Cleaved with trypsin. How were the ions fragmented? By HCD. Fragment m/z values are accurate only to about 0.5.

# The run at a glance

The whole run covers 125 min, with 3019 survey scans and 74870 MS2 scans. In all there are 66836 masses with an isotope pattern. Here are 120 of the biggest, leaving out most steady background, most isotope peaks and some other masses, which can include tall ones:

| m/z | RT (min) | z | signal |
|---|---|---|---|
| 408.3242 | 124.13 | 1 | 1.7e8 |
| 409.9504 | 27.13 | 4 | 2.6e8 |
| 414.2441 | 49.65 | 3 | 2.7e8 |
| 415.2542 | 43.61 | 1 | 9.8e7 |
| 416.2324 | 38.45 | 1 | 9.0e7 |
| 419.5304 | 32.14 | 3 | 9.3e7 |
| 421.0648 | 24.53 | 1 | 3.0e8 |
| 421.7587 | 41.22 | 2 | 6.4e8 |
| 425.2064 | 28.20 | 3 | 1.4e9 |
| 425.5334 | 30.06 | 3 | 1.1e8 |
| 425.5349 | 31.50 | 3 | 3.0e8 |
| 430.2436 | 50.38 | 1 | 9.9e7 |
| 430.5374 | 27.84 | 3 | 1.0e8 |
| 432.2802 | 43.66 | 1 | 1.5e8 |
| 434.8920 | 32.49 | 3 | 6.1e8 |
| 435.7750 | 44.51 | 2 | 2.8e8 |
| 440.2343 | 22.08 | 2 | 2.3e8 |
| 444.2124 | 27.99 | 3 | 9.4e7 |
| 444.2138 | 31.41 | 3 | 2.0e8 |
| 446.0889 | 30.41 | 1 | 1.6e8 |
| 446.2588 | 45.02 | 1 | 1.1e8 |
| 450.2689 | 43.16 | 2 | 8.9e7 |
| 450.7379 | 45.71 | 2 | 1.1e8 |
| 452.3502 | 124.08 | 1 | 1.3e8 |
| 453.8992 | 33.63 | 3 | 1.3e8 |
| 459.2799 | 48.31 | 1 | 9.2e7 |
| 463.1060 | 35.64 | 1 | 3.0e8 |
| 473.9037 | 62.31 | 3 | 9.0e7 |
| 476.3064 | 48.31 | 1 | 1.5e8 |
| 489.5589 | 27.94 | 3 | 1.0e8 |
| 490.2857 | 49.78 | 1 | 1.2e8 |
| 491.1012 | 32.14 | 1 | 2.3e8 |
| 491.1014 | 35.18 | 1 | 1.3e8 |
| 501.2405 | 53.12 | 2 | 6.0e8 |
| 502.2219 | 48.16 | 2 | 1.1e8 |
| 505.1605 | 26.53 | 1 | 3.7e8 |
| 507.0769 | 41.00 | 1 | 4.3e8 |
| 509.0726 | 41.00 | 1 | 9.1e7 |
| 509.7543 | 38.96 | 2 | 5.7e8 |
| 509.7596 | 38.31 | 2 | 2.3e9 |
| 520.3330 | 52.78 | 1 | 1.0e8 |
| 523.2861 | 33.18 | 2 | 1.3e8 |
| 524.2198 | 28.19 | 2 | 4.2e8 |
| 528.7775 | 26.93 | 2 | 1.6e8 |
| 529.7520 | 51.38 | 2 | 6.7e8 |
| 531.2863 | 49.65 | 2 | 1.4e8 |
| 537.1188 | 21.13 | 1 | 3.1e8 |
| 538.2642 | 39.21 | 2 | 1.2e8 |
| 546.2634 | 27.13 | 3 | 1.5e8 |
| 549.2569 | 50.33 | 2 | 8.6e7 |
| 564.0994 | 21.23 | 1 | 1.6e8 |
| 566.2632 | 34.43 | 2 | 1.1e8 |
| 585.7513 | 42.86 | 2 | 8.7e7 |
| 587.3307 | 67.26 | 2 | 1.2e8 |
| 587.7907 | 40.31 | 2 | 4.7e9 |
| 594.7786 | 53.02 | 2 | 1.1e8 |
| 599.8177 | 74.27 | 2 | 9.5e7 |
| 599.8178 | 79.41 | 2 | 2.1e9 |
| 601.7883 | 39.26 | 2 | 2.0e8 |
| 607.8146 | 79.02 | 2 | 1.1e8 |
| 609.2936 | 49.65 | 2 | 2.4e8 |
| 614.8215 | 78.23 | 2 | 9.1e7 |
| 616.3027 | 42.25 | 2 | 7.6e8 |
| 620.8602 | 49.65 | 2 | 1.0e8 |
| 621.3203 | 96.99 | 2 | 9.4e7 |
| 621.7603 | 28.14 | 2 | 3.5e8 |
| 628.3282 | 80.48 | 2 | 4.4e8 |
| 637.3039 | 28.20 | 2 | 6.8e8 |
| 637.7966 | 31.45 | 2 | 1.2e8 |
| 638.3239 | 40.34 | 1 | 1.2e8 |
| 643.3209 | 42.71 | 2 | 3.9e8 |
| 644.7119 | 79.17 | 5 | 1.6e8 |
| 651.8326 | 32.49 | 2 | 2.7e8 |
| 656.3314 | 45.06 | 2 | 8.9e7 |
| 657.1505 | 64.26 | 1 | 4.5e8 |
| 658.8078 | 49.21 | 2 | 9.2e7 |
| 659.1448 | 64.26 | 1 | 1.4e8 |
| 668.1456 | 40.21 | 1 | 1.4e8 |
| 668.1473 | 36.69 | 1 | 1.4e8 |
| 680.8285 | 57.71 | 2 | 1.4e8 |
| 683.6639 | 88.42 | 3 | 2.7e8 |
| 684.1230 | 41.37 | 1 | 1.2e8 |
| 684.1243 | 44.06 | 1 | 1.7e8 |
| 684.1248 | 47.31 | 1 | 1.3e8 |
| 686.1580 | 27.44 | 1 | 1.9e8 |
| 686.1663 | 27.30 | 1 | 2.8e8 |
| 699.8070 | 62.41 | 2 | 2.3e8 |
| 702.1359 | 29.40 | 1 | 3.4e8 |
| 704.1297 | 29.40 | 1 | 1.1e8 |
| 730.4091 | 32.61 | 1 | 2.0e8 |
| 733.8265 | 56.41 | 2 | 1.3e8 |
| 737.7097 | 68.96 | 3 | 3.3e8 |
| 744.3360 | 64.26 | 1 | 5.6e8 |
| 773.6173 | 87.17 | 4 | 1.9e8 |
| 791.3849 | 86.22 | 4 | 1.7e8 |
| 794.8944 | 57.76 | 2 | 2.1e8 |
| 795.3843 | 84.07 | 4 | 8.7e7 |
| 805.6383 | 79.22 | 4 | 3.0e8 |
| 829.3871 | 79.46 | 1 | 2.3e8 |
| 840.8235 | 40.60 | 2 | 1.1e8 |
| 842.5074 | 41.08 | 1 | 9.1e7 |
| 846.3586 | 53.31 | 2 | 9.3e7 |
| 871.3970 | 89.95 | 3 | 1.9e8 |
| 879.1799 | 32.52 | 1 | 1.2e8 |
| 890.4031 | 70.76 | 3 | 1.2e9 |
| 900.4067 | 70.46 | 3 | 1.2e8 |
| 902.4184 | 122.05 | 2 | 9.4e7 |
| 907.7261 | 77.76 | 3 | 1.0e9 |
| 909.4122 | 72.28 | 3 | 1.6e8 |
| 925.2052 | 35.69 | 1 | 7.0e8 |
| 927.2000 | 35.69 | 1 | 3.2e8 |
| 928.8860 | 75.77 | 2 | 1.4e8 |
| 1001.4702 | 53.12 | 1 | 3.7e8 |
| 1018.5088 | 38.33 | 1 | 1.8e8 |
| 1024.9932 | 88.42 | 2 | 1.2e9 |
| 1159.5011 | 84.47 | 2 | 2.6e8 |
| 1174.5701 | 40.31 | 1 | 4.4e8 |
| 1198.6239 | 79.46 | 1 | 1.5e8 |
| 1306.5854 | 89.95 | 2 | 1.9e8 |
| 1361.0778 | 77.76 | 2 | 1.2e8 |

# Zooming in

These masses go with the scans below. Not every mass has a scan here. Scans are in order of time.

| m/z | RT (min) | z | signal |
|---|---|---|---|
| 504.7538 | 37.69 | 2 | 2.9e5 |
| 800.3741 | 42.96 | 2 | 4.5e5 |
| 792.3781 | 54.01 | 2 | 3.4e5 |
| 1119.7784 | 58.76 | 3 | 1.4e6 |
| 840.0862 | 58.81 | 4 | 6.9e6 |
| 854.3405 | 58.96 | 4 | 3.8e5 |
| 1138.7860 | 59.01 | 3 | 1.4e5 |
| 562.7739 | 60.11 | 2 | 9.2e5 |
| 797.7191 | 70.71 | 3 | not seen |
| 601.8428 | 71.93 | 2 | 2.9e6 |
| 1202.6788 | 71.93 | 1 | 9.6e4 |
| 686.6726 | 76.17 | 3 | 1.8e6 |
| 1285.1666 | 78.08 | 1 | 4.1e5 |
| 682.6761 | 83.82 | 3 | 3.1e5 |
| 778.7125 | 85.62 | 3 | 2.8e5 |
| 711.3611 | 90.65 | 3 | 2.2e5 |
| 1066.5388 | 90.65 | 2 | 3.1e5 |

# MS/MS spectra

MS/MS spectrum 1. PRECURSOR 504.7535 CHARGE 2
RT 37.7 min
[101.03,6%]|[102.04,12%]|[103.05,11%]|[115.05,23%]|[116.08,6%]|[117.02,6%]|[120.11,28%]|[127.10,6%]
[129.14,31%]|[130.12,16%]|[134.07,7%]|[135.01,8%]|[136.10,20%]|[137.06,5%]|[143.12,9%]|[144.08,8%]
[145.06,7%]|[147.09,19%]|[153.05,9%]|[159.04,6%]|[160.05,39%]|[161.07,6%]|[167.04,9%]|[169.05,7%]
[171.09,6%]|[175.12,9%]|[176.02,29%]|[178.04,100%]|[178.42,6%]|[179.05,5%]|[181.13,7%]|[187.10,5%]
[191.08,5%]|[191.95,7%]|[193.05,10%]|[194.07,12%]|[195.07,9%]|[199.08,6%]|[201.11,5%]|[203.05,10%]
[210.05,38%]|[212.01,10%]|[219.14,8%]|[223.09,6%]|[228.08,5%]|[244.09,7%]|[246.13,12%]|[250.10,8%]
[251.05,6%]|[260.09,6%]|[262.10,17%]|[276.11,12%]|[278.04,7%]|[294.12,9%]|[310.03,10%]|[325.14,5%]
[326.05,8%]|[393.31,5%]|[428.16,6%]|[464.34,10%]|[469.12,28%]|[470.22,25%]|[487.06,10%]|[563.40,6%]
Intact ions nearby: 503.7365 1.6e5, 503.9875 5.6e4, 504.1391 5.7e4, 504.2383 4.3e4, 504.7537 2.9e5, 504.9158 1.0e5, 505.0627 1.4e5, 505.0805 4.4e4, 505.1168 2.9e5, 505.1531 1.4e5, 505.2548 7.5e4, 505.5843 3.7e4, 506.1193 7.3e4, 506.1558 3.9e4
Peaks accounted for: 102.04 (a(1)), 120.11 (imm(F)), 129.14 (y(1)-18), 147.09 (y(1)), 159.04 (a(2)), 169.05 (b(2)-18), 187.10 (b(2)), 246.13 (y(2) or a(3)), 393.31 (y(3)), 428.16 (b(5)-18), 464.34 (y(4)), 563.40 (y(5))
Sequences that fit:
* EGSGDVAFVK [highly likely, 90%]

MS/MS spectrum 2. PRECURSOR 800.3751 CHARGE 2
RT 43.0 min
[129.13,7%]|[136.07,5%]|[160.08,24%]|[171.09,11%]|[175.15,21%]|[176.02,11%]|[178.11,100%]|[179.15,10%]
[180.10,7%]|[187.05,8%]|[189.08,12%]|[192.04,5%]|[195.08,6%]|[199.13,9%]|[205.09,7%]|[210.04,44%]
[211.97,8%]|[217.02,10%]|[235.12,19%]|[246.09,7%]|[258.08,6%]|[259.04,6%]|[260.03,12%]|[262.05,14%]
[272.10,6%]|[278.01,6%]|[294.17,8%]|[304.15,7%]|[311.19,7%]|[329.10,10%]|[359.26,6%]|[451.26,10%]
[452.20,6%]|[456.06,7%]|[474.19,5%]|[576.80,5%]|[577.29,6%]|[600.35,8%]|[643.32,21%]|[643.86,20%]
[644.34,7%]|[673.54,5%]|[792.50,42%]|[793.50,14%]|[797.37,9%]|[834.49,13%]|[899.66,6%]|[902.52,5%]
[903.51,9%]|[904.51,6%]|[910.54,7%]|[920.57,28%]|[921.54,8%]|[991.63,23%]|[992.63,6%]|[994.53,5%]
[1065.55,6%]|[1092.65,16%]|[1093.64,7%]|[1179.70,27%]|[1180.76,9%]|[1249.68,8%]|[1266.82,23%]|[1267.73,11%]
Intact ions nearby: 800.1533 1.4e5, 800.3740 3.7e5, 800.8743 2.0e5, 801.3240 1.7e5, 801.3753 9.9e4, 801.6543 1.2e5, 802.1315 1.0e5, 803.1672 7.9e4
Peaks accounted for: 175.15 (y(1)), 304.15 (y(2)), 451.26 (y(3)), 792.50 (y(7)), 793.50 (y(7) M+1), 902.52 (y(8)-18), 903.51 (y(8)-17), 920.57 (y(8)), 921.54 (y(8) M+1), 991.63 (y(9)), 992.63 (y(9) M+1), 1092.65 (y(10)), 1093.64 (y(10) M+1), 1179.70 (y(11)), 1180.76 (y(11) M+1), 1249.68 (y(12)-17), 1266.82 (y(12)), 1267.73 (y(12) M+1)
Sequences that fit:
* VSM(ox)SSTAQGGNIFER [almost certain, 99%]

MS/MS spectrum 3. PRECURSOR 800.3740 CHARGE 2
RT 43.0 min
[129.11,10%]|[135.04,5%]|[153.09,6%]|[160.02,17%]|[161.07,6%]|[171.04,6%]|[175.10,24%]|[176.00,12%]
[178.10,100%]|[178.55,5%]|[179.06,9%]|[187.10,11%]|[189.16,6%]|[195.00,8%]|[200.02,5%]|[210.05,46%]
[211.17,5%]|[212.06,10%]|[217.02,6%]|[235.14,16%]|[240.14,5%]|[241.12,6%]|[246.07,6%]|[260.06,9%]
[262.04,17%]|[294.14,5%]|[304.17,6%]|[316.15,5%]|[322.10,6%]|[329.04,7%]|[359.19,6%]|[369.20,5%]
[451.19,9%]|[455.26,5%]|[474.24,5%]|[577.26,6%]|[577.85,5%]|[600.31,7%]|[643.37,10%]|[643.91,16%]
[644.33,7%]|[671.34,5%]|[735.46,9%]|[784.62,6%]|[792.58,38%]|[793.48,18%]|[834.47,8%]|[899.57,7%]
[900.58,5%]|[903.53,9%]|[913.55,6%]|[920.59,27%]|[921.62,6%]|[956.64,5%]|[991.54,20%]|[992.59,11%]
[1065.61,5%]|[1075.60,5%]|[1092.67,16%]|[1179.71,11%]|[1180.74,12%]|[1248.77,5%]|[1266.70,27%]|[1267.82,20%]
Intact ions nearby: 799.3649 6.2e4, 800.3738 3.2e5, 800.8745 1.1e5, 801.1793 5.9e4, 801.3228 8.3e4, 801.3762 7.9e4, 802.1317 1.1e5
The same precursor as scan 2 and at about the same time. Shared peaks include scan 2's y(2), y(3), y(7), y(8), y(9), y(10), y(11) and y(12).
Peaks accounted for: 175.10 (y(1)), 187.10 (b(2)), 304.17 (y(2)), 316.15 (b(3)-18), 451.19 (y(3)), 735.46 (y(6)), 792.58 (y(7)), 793.48 (y(7) M+1), 903.53 (y(8)-17), 920.59 (y(8)), 921.62 (y(8) M+1), 991.54 (y(9)), 992.59 (y(9) M+1), 1075.60 (y(10)-17), 1092.67 (y(10)), 1179.71 (y(11)), 1248.77 (y(12)-18), 1266.70 (y(12)), 1267.82 (y(12) M+1)
Sequences that fit:
* VSM(ox)SSTAQGGNIFER [almost certain, 99%]

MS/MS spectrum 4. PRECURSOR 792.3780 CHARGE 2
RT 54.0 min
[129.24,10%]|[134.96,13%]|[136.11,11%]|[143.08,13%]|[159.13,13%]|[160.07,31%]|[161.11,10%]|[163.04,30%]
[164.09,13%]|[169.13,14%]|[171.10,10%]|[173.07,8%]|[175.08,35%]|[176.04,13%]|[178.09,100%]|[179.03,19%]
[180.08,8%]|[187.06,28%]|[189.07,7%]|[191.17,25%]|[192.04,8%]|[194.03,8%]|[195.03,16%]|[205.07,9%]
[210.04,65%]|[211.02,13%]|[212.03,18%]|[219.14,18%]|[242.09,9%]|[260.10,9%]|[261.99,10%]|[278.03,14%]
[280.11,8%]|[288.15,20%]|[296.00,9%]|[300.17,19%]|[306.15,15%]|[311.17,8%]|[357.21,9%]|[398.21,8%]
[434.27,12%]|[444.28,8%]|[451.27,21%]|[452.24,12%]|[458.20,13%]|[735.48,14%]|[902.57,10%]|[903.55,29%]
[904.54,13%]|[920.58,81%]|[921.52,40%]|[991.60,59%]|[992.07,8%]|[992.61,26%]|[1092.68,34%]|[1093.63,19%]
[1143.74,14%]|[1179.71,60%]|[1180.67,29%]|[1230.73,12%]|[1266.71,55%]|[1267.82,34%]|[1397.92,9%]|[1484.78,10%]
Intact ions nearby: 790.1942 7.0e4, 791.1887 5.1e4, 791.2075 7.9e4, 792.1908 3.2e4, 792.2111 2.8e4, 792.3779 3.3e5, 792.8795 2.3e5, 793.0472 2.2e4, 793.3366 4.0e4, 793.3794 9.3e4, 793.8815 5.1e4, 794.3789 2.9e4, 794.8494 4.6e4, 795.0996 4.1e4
Relative to scan 3, the neutral mass is about 15.99 Da lighter. Shared peaks include scan 3's y(1), y(3), y(6), y(8), y(9), y(10), y(11) and y(12).
Peaks accounted for: 159.13 (a(2)), 169.13 (b(2)-18), 175.08 (y(1)), 187.06 (b(2)), 300.17 (b(3)-18), 434.27 (y(3)-17), 451.27 (y(3)), 735.48 (y(6)), 902.57 (y(8)-18), 903.55 (y(8)-17), 904.54 (y(8)-17 M+1), 920.58 (y(8)), 921.52 (y(8) M+1), 991.60 (y(9)), 1092.68 (y(10)), 1093.63 (y(10) M+1), 1179.71 (y(11)), 1180.67 (y(11) M+1), 1266.71 (y(12)), 1267.82 (y(12) M+1), 1484.78 (y(14))
Sequences that fit:
* VSMSSTAQGGNIFER [almost certain, 99%]

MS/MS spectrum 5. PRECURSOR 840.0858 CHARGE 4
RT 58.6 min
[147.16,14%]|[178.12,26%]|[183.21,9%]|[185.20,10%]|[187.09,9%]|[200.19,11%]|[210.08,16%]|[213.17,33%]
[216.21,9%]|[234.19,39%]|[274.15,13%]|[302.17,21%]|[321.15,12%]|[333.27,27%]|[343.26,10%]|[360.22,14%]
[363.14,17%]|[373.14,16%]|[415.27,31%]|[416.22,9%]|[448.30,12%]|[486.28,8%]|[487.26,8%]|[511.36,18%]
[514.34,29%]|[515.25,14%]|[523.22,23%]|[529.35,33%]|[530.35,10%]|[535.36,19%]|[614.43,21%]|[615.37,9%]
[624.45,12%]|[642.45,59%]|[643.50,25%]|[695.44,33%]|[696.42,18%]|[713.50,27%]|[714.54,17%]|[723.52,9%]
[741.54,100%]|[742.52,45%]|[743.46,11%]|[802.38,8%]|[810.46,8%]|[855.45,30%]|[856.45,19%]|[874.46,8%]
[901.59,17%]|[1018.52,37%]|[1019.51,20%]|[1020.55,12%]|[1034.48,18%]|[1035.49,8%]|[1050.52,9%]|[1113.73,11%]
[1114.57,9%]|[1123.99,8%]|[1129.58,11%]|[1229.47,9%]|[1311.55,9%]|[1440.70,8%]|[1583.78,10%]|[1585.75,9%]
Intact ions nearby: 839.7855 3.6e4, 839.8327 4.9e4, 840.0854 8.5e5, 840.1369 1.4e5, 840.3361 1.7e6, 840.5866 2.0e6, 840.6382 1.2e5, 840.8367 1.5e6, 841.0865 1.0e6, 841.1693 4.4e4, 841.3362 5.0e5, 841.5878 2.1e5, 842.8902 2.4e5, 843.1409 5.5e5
Peaks accounted for: 147.16 (y(1)), 200.19 (a(2)), 216.21 (y(2)-18), 234.19 (y(2)), 333.27 (y(3)), 343.26 (b(3)), 448.30 (y(4)), 511.36 (b(5)-18), 529.35 (b(5)), 530.35 (b(5) M+1), 535.36 (y(5)), 614.43 (a(6)), 624.45 (b(6)-18), 642.45 (b(6)), 643.50 (b(6) M+1), 695.44 (y(6)), 696.42 (y(6) M+1), 713.50 (a(7)), 723.52 (b(7)-18), 741.54 (b(7)), 742.52 (b(7) M+1), 810.46 (b(14)-18^2), 855.45 (y(7)), 856.45 (y(7) M+1), 901.59 (b(8)), 1018.52 (y(8)), 1019.51 (y(8) M+1), 1113.73 (b(10)), 1114.57 (b(10) M+1), 1129.58 (y(9)-17), 1583.78 (y(12))
Sequences that fit:
* KVDADLVC(cam)PDFC(cam)C(cam)GHC(cam)YNQYC(cam)C(cam)SDVSK [almost certain, 99%]

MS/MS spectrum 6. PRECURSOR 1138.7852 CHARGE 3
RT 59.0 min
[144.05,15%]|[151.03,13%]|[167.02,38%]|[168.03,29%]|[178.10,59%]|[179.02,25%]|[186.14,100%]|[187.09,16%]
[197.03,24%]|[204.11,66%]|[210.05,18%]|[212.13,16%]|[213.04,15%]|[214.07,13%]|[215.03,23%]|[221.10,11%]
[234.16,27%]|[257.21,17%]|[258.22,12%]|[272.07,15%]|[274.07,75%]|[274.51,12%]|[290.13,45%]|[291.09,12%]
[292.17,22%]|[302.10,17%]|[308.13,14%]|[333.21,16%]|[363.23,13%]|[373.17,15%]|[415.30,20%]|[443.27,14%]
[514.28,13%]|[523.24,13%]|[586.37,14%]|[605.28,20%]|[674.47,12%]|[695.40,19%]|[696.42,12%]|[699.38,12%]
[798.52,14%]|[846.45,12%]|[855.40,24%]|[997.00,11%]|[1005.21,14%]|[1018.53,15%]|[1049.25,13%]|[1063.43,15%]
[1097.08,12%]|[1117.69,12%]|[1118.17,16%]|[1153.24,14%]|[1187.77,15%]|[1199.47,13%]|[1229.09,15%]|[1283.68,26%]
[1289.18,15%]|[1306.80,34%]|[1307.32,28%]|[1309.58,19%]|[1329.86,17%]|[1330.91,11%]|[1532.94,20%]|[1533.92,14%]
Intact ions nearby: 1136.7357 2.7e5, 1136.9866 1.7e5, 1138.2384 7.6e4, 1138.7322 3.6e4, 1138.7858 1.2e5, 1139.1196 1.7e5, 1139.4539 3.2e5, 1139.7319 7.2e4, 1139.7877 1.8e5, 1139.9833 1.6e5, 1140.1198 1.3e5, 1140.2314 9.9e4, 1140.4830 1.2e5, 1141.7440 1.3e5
Peaks accounted for: 167.02 (y(3)^2), 186.14 (b(1)), 234.16 (y(2)), 257.21 (a(2)), 333.21 (y(3)), 443.27 (a(4)), 586.37 (b(5)), 695.40 (y(6)), 699.38 (b(6)), 798.52 (b(7)), 855.40 (y(7)), 1018.53 (y(8)), 1049.25 (y(16)^2), 1199.47 (b(19)^2), 1229.09 (y(19)^2)
Sequences that fit:
* (cam)-KVDADLVC(cam)PDFC(cam)C(cam)GHC(cam)YNQYC(cam)C(cam)SDVSK [less likely, 30%]
* K(cam)VDADLVC(cam)PDFC(cam)C(cam)GHC(cam)YNQYC(cam)C(cam)SDVSK [less likely, 5%]

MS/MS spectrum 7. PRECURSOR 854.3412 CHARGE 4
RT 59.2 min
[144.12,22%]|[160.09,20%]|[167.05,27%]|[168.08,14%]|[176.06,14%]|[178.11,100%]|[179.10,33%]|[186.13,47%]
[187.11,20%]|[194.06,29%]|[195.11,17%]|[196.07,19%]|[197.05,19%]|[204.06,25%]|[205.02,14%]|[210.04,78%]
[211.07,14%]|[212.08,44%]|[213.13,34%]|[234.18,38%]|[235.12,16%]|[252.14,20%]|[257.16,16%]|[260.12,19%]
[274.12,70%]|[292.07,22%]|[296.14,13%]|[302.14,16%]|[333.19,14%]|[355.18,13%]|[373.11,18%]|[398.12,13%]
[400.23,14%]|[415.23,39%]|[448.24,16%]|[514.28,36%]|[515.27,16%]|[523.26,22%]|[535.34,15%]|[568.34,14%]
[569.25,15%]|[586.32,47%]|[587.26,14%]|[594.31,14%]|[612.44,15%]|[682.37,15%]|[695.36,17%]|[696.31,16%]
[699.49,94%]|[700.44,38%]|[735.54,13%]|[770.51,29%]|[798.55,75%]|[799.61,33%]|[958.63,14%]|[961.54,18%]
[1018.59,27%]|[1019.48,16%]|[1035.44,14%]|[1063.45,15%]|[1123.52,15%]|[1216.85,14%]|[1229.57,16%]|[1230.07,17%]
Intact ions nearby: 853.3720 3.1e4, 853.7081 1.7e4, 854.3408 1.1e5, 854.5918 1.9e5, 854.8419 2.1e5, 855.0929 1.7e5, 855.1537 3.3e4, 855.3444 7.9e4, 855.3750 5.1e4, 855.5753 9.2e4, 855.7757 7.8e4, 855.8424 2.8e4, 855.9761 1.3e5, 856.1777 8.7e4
Peaks accounted for: 186.13 (b(1)), 234.18 (y(2)), 257.16 (a(2)), 333.19 (y(3)), 400.23 (b(3)), 448.24 (y(4)), 535.34 (y(5)), 568.34 (b(5)-18), 569.25 (b(5)-17), 586.32 (b(5)), 587.26 (b(5) M+1), 682.37 (b(6)-17), 695.36 (y(6)), 699.49 (b(6)), 700.44 (b(6) M+1), 770.51 (a(7)), 798.55 (b(7)), 799.61 (b(7) M+1), 958.63 (b(8)), 1018.59 (y(8)), 1019.48 (y(8) M+1)
Sequences that fit:
* (cam)-KVDADLVC(cam)PDFC(cam)C(cam)GHC(cam)YNQYC(cam)C(cam)SDVSK [about even, 40%]

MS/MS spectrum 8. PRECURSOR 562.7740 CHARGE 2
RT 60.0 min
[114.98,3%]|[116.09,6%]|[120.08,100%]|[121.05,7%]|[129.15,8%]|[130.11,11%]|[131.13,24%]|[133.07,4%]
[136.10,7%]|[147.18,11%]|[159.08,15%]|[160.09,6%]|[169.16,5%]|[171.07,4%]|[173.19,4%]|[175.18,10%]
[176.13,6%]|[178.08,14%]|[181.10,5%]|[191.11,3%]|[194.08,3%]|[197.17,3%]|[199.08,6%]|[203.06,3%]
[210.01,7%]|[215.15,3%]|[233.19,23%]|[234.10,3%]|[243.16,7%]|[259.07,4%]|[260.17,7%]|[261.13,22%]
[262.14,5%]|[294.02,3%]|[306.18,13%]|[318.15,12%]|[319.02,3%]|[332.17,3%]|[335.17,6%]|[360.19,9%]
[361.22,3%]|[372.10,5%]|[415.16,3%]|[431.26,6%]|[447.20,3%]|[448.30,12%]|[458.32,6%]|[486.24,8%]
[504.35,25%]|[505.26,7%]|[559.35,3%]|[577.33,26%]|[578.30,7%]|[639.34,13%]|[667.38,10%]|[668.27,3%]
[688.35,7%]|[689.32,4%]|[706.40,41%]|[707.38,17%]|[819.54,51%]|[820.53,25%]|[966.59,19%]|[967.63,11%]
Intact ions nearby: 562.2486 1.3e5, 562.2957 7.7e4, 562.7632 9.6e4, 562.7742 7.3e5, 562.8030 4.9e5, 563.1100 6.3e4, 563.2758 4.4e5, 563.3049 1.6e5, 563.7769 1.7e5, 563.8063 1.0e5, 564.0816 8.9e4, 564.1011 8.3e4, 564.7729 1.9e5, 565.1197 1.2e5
Peaks accounted for: 120.08 (imm(F)), 131.13 (a(2)), 159.08 (b(2)), 175.18 (y(1)), 306.18 (b(3)), 318.15 (y(2)-17), 335.17 (y(2)), 431.26 (y(3)-17), 448.30 (y(3)), 559.35 (y(4)-18), 577.33 (y(4)), 578.30 (y(4) M+1), 688.35 (y(5)-18), 706.40 (y(5)), 707.38 (y(5) M+1), 819.54 (y(6)), 820.53 (y(6) M+1), 966.59 (y(7)), 967.63 (y(7) M+1)
Sequences that fit:
* SAFLEEIC(cam)R [almost certain, 99%]

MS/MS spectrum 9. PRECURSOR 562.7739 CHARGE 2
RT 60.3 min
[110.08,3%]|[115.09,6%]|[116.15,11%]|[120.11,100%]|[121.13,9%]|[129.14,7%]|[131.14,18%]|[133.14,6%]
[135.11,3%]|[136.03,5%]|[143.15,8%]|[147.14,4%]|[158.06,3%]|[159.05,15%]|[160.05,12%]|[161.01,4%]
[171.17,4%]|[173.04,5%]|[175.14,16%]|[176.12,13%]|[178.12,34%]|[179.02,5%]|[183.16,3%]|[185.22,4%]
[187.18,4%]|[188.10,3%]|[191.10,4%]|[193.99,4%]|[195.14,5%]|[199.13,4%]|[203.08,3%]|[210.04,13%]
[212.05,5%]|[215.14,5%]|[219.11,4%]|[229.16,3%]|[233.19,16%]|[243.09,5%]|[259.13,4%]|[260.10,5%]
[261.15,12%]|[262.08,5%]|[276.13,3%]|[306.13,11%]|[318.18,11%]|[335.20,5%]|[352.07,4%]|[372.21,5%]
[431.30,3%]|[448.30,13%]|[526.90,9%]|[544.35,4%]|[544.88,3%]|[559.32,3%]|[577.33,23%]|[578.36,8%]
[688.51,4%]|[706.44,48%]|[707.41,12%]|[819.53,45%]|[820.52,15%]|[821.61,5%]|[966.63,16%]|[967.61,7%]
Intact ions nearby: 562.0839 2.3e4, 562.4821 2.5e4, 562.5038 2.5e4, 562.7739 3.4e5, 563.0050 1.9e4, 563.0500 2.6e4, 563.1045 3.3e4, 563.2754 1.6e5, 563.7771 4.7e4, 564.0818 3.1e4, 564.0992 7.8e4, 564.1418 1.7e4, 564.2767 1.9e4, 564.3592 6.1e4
Same precursor as scan 8 and at about the same time. Shared peaks include scan 8's b(3), y(1), y(2), y(3), y(4), y(5), y(6) and y(7).
Peaks accounted for: 120.11 (imm(F)), 131.14 (a(2)), 158.06 (y(1)-17), 159.05 (b(2)), 175.14 (y(1)), 306.13 (b(3)), 318.18 (y(2)-17), 335.20 (y(2)), 431.30 (y(3)-17), 448.30 (y(3)), 559.32 (y(4)-18), 577.33 (y(4)), 578.36 (y(4) M+1), 688.51 (y(5)-18), 706.44 (y(5)), 707.41 (y(5) M+1), 819.53 (y(6)), 820.52 (y(6) M+1), 966.63 (y(7)), 967.61 (y(7) M+1)
Sequences that fit:
* SAFLEEIC(cam)R [almost certain, 99%]

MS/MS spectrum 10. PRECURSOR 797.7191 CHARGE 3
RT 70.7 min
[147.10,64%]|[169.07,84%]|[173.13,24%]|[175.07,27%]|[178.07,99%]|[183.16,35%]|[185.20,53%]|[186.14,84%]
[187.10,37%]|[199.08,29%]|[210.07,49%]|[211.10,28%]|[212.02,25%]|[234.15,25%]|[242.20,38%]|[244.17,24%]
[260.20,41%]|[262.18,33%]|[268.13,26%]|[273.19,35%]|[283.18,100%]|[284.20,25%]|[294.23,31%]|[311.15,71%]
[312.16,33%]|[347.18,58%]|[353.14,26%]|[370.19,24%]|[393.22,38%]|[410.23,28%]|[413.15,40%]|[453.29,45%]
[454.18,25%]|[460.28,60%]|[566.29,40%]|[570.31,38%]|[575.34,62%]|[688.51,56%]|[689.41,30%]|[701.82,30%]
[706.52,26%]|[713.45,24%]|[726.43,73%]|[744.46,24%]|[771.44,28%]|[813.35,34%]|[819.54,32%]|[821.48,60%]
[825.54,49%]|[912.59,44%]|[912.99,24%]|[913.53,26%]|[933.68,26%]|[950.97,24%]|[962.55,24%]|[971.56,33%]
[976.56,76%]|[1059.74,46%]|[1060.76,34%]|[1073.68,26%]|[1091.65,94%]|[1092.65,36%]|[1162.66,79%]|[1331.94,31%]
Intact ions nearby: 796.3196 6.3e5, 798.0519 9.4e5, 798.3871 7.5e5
Peaks accounted for: 147.10 (y(1)), 186.14 (b(2)), 242.20 (y(2)-18), 260.20 (y(2)), 283.18 (b(3)), 347.18 (y(3)), 460.28 (y(4)), 575.34 (y(5)), 688.51 (y(6)), 689.41 (y(6) M+1), 825.54 (y(7)), 912.59 (y(8)), 1059.74 (y(9)), 1060.76 (y(9) M+1)
Sequences that fit:
* GQPATM(cam)GC(cam)SISNAFSHIDISLK [more likely than not, 65%]

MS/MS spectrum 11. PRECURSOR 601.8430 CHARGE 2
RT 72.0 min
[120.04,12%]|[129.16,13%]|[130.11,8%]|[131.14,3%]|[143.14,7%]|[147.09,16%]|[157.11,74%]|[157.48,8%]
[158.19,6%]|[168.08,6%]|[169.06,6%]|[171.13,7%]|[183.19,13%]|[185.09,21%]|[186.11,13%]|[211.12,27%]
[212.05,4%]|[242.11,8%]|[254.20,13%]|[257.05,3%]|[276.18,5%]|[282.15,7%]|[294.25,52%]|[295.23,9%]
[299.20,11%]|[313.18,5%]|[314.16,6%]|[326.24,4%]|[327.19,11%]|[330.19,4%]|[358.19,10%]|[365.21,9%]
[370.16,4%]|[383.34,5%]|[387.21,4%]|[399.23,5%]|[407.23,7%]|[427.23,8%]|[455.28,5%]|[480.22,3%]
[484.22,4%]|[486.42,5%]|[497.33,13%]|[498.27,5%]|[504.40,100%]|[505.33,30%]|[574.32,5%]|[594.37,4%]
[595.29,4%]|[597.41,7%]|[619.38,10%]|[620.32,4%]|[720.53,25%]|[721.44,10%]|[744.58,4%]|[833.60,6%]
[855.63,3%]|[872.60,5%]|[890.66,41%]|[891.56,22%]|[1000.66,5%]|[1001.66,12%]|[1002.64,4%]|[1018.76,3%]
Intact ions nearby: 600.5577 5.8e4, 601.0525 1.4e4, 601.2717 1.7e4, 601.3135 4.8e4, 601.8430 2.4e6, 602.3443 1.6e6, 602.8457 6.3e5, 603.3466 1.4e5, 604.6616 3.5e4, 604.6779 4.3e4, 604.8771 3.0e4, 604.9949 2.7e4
Peaks accounted for: 120.04 (imm(F)), 129.16 (y(1)-18), 147.09 (y(1)), 157.11 (a(2)), 185.09 (b(2)), 276.18 (y(2)-18), 294.25 (y(2)), 313.18 (b(3)), 370.16 (b(4)), 407.23 (y(3)), 486.42 (y(4)-18), 504.40 (y(4)), 505.33 (y(4) M+1), 619.38 (y(5)), 620.32 (y(5) M+1), 720.53 (y(6)), 721.44 (y(6) M+1), 833.60 (y(7)), 872.60 (y(8)-18), 890.66 (y(8)), 1000.66 (y(9)-18), 1001.66 (y(9)-17), 1002.64 (y(9)-17 M+1), 1018.76 (y(9))
Sequences that fit:
* ALQGITDPLFK [almost certain, 99%]

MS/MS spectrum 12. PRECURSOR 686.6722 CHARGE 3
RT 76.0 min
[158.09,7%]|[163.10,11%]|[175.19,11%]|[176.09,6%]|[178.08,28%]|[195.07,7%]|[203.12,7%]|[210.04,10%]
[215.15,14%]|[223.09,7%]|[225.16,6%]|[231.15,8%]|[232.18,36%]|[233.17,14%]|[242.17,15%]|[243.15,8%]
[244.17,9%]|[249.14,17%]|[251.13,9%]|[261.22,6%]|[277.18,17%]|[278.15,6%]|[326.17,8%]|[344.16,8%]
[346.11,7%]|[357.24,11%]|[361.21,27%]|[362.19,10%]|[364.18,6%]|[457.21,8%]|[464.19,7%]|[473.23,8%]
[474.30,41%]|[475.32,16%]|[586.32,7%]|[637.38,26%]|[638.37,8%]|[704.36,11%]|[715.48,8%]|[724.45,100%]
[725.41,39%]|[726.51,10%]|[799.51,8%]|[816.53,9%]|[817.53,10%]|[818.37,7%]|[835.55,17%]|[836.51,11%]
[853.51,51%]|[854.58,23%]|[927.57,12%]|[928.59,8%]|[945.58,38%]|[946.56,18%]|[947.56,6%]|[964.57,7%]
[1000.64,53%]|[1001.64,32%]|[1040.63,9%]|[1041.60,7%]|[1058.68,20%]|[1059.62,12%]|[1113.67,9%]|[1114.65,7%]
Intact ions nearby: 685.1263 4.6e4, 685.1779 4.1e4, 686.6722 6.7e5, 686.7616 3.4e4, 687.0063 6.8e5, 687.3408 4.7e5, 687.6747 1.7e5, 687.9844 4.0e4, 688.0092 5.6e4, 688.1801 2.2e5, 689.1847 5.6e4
Peaks accounted for: 158.09 (y(1)-17), 175.19 (y(1)), 215.15 (y(2)-17), 225.16 (b(2)-17), 232.18 (y(2)), 242.17 (b(2)), 344.16 (y(3)-17), 357.24 (b(3)), 361.21 (y(3)), 473.23 (b(8)^2), 474.30 (y(4)), 475.32 (y(4) M+1), 586.32 (b(5)), 637.38 (y(5)), 638.37 (y(5) M+1), 715.48 (b(6)), 724.45 (y(6)), 725.41 (y(6) M+1), 799.51 (b(7)-17), 816.53 (b(7)), 835.55 (y(7)-18), 836.51 (y(7)-18 M+1), 853.51 (y(7)), 854.58 (y(7) M+1), 945.58 (b(8)), 946.56 (b(8) M+1), 1000.64 (y(8)), 1001.64 (y(8) M+1), 1040.63 (b(9)-18), 1058.68 (b(9)), 1059.62 (b(9) M+1), 1113.67 (y(9)), 1114.65 (y(9) M+1)
Sequences that fit:
* LQDKTETELFESYIEGR [almost certain, 99%]

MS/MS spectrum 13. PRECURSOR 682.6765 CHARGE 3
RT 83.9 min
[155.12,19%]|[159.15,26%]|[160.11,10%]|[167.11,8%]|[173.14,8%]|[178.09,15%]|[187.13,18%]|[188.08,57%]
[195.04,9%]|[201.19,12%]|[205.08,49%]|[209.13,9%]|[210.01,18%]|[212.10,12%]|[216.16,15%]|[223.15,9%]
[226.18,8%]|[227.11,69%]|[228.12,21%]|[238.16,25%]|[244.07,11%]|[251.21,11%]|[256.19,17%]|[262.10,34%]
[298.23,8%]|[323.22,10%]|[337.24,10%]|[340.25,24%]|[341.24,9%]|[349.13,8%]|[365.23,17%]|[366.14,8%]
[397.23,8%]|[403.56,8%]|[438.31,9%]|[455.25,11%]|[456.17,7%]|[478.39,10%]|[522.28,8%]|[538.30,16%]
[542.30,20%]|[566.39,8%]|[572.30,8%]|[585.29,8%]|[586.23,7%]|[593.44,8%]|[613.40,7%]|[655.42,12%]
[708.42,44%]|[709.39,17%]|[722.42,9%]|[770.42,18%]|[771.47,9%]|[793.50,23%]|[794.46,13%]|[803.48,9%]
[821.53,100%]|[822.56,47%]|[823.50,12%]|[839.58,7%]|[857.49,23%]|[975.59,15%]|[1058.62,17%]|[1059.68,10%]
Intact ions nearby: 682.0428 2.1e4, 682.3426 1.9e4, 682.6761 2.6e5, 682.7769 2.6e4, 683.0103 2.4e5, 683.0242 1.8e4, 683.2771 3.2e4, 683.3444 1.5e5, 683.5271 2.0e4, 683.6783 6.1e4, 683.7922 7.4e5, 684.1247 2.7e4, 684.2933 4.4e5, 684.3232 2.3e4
Peaks accounted for: 209.13 (y(2)-18), 227.11 (y(2)), 337.24 (a(4)), 340.25 (y(3)), 365.23 (b(4)), 455.25 (y(4)), 478.39 (b(5)), 542.30 (y(5)), 593.44 (b(6)), 613.40 (y(12)^2), 655.42 (y(6)), 708.42 (b(7)), 709.39 (b(7) M+1), 770.42 (y(7)), 771.47 (y(7) M+1), 793.50 (a(8)), 803.48 (b(8)-18), 821.53 (b(8)), 822.56 (b(8) M+1), 839.58 (y(8)-18), 857.49 (y(8)), 975.59 (b(10)), 1058.62 (b(11)-18), 1059.68 (b(11)-18 M+1)
Sequences that fit:
* AVGHLDDLPGTLSDLSDLHA [almost certain, 99%]

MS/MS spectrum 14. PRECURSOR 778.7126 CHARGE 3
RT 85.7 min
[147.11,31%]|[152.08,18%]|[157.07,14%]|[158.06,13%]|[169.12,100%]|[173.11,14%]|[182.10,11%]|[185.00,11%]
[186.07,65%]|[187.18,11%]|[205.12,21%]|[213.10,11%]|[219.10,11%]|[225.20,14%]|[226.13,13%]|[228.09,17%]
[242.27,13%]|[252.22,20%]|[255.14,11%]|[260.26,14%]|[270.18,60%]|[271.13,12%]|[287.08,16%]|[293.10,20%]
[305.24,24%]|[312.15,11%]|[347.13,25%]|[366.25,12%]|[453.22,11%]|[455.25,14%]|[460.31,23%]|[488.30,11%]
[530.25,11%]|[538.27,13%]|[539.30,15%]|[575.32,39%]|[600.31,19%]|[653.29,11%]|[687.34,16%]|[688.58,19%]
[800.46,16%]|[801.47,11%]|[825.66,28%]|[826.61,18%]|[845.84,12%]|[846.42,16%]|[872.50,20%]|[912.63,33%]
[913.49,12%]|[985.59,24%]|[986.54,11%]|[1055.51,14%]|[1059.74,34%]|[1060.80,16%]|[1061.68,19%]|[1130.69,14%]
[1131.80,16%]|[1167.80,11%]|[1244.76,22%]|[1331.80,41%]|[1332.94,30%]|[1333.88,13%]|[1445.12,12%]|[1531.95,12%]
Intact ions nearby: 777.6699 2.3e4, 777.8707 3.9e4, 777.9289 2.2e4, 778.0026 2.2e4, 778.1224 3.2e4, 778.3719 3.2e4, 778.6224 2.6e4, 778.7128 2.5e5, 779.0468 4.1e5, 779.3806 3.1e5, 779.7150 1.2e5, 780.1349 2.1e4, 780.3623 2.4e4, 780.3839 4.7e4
Peaks accounted for: 147.11 (y(1)), 169.12 (b(2)-17), 186.07 (b(2)), 242.27 (y(2)-18), 255.14 (a(3)), 260.26 (y(2)), 347.13 (y(3)), 455.25 (b(5)), 460.31 (y(4)), 575.32 (y(5)), 688.58 (y(6)), 825.66 (y(7)), 826.61 (y(7) M+1), 846.42 (y(15)^2), 872.50 (b(9)-18), 912.63 (y(8)), 913.49 (y(8) M+1), 985.59 (b(10)-18 or b(19)-18^2), 1059.74 (y(9)), 1060.80 (y(9) M+1), 1130.69 (y(10)), 1244.76 (y(11)), 1331.80 (y(12)), 1332.94 (y(12) M+1), 1531.95 (y(14))
Sequences that fit:
* GQPATMGC(cam)SISNAFSHIDISLK [almost certain, 99%]

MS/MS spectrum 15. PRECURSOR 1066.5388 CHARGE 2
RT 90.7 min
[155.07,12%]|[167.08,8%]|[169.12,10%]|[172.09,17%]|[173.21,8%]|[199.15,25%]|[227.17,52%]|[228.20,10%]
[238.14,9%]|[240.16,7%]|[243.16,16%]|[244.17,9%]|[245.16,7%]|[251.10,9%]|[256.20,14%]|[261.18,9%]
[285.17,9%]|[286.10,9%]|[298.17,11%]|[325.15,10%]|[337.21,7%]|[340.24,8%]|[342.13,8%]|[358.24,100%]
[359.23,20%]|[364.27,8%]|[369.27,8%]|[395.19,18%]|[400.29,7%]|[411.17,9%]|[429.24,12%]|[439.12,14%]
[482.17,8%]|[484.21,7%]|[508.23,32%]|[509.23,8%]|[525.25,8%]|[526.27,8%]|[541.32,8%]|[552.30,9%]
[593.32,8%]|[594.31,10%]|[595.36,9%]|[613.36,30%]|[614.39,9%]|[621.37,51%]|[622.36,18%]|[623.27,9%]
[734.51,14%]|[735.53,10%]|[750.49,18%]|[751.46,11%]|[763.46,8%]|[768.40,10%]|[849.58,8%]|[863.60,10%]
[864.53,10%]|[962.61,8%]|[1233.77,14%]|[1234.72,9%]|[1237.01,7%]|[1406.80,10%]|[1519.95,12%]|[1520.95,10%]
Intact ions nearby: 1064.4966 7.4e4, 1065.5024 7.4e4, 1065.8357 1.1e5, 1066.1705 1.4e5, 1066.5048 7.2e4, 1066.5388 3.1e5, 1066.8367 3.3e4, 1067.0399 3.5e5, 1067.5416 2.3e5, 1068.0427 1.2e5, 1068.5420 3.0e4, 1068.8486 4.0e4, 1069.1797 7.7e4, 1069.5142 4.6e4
Peaks accounted for: 155.07 (b(2)-17), 172.09 (b(2)), 243.16 (y(2)-18), 261.18 (y(2)), 285.17 (b(3)), 325.15 (b(4)-17), 340.24 (y(3)-18), 342.13 (b(4)), 358.24 (y(3)), 359.23 (y(3) M+1), 429.24 (y(4)), 541.32 (b(6)-17), 613.36 (y(6)), 614.39 (y(6) M+1), 768.40 (b(8)-18), 1233.77 (y(11)), 1234.72 (y(11) M+1), 1406.80 (b(13))
Sequences that fit:
* GNLGDTVELPC(cam)HLLPSAPEI [highly likely, 90%]

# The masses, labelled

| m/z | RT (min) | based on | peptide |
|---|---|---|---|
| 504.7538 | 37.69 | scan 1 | EGSGDVAFVK |
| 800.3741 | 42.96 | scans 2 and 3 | VSM(ox)SSTAQGGNIFER |
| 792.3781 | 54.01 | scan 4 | VSMSSTAQGGNIFER |
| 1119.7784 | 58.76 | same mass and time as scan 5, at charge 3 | KVDADLVC(cam)PDFC(cam)C(cam)GHC(cam)YNQYC(cam)C(cam)SDVSK |
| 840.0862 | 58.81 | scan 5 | KVDADLVC(cam)PDFC(cam)C(cam)GHC(cam)YNQYC(cam)C(cam)SDVSK |
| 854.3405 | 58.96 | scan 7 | (cam)-KVDADLVC(cam)PDFC(cam)C(cam)GHC(cam)YNQYC(cam)C(cam)SDVSK (only a guess) |
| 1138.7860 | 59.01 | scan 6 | (cam)-KVDADLVC(cam)PDFC(cam)C(cam)GHC(cam)YNQYC(cam)C(cam)SDVSK (only a guess) |
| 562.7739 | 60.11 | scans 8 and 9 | SAFLEEIC(cam)R |
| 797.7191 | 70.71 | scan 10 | GQPATM(cam)GC(cam)SISNAFSHIDISLK (uncertain) |
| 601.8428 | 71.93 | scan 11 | ALQGITDPLFK |
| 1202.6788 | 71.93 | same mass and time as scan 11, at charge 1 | ALQGITDPLFK |
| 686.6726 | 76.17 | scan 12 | LQDKTETELFESYIEGR |
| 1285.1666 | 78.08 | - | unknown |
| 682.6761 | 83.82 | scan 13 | AVGHLDDLPGTLSDLSDLHA |
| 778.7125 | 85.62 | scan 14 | GQPATMGC(cam)SISNAFSHIDISLK |
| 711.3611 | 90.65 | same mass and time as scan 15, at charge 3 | GNLGDTVELPC(cam)HLLPSAPEI |
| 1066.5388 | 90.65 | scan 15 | GNLGDTVELPC(cam)HLLPSAPEI |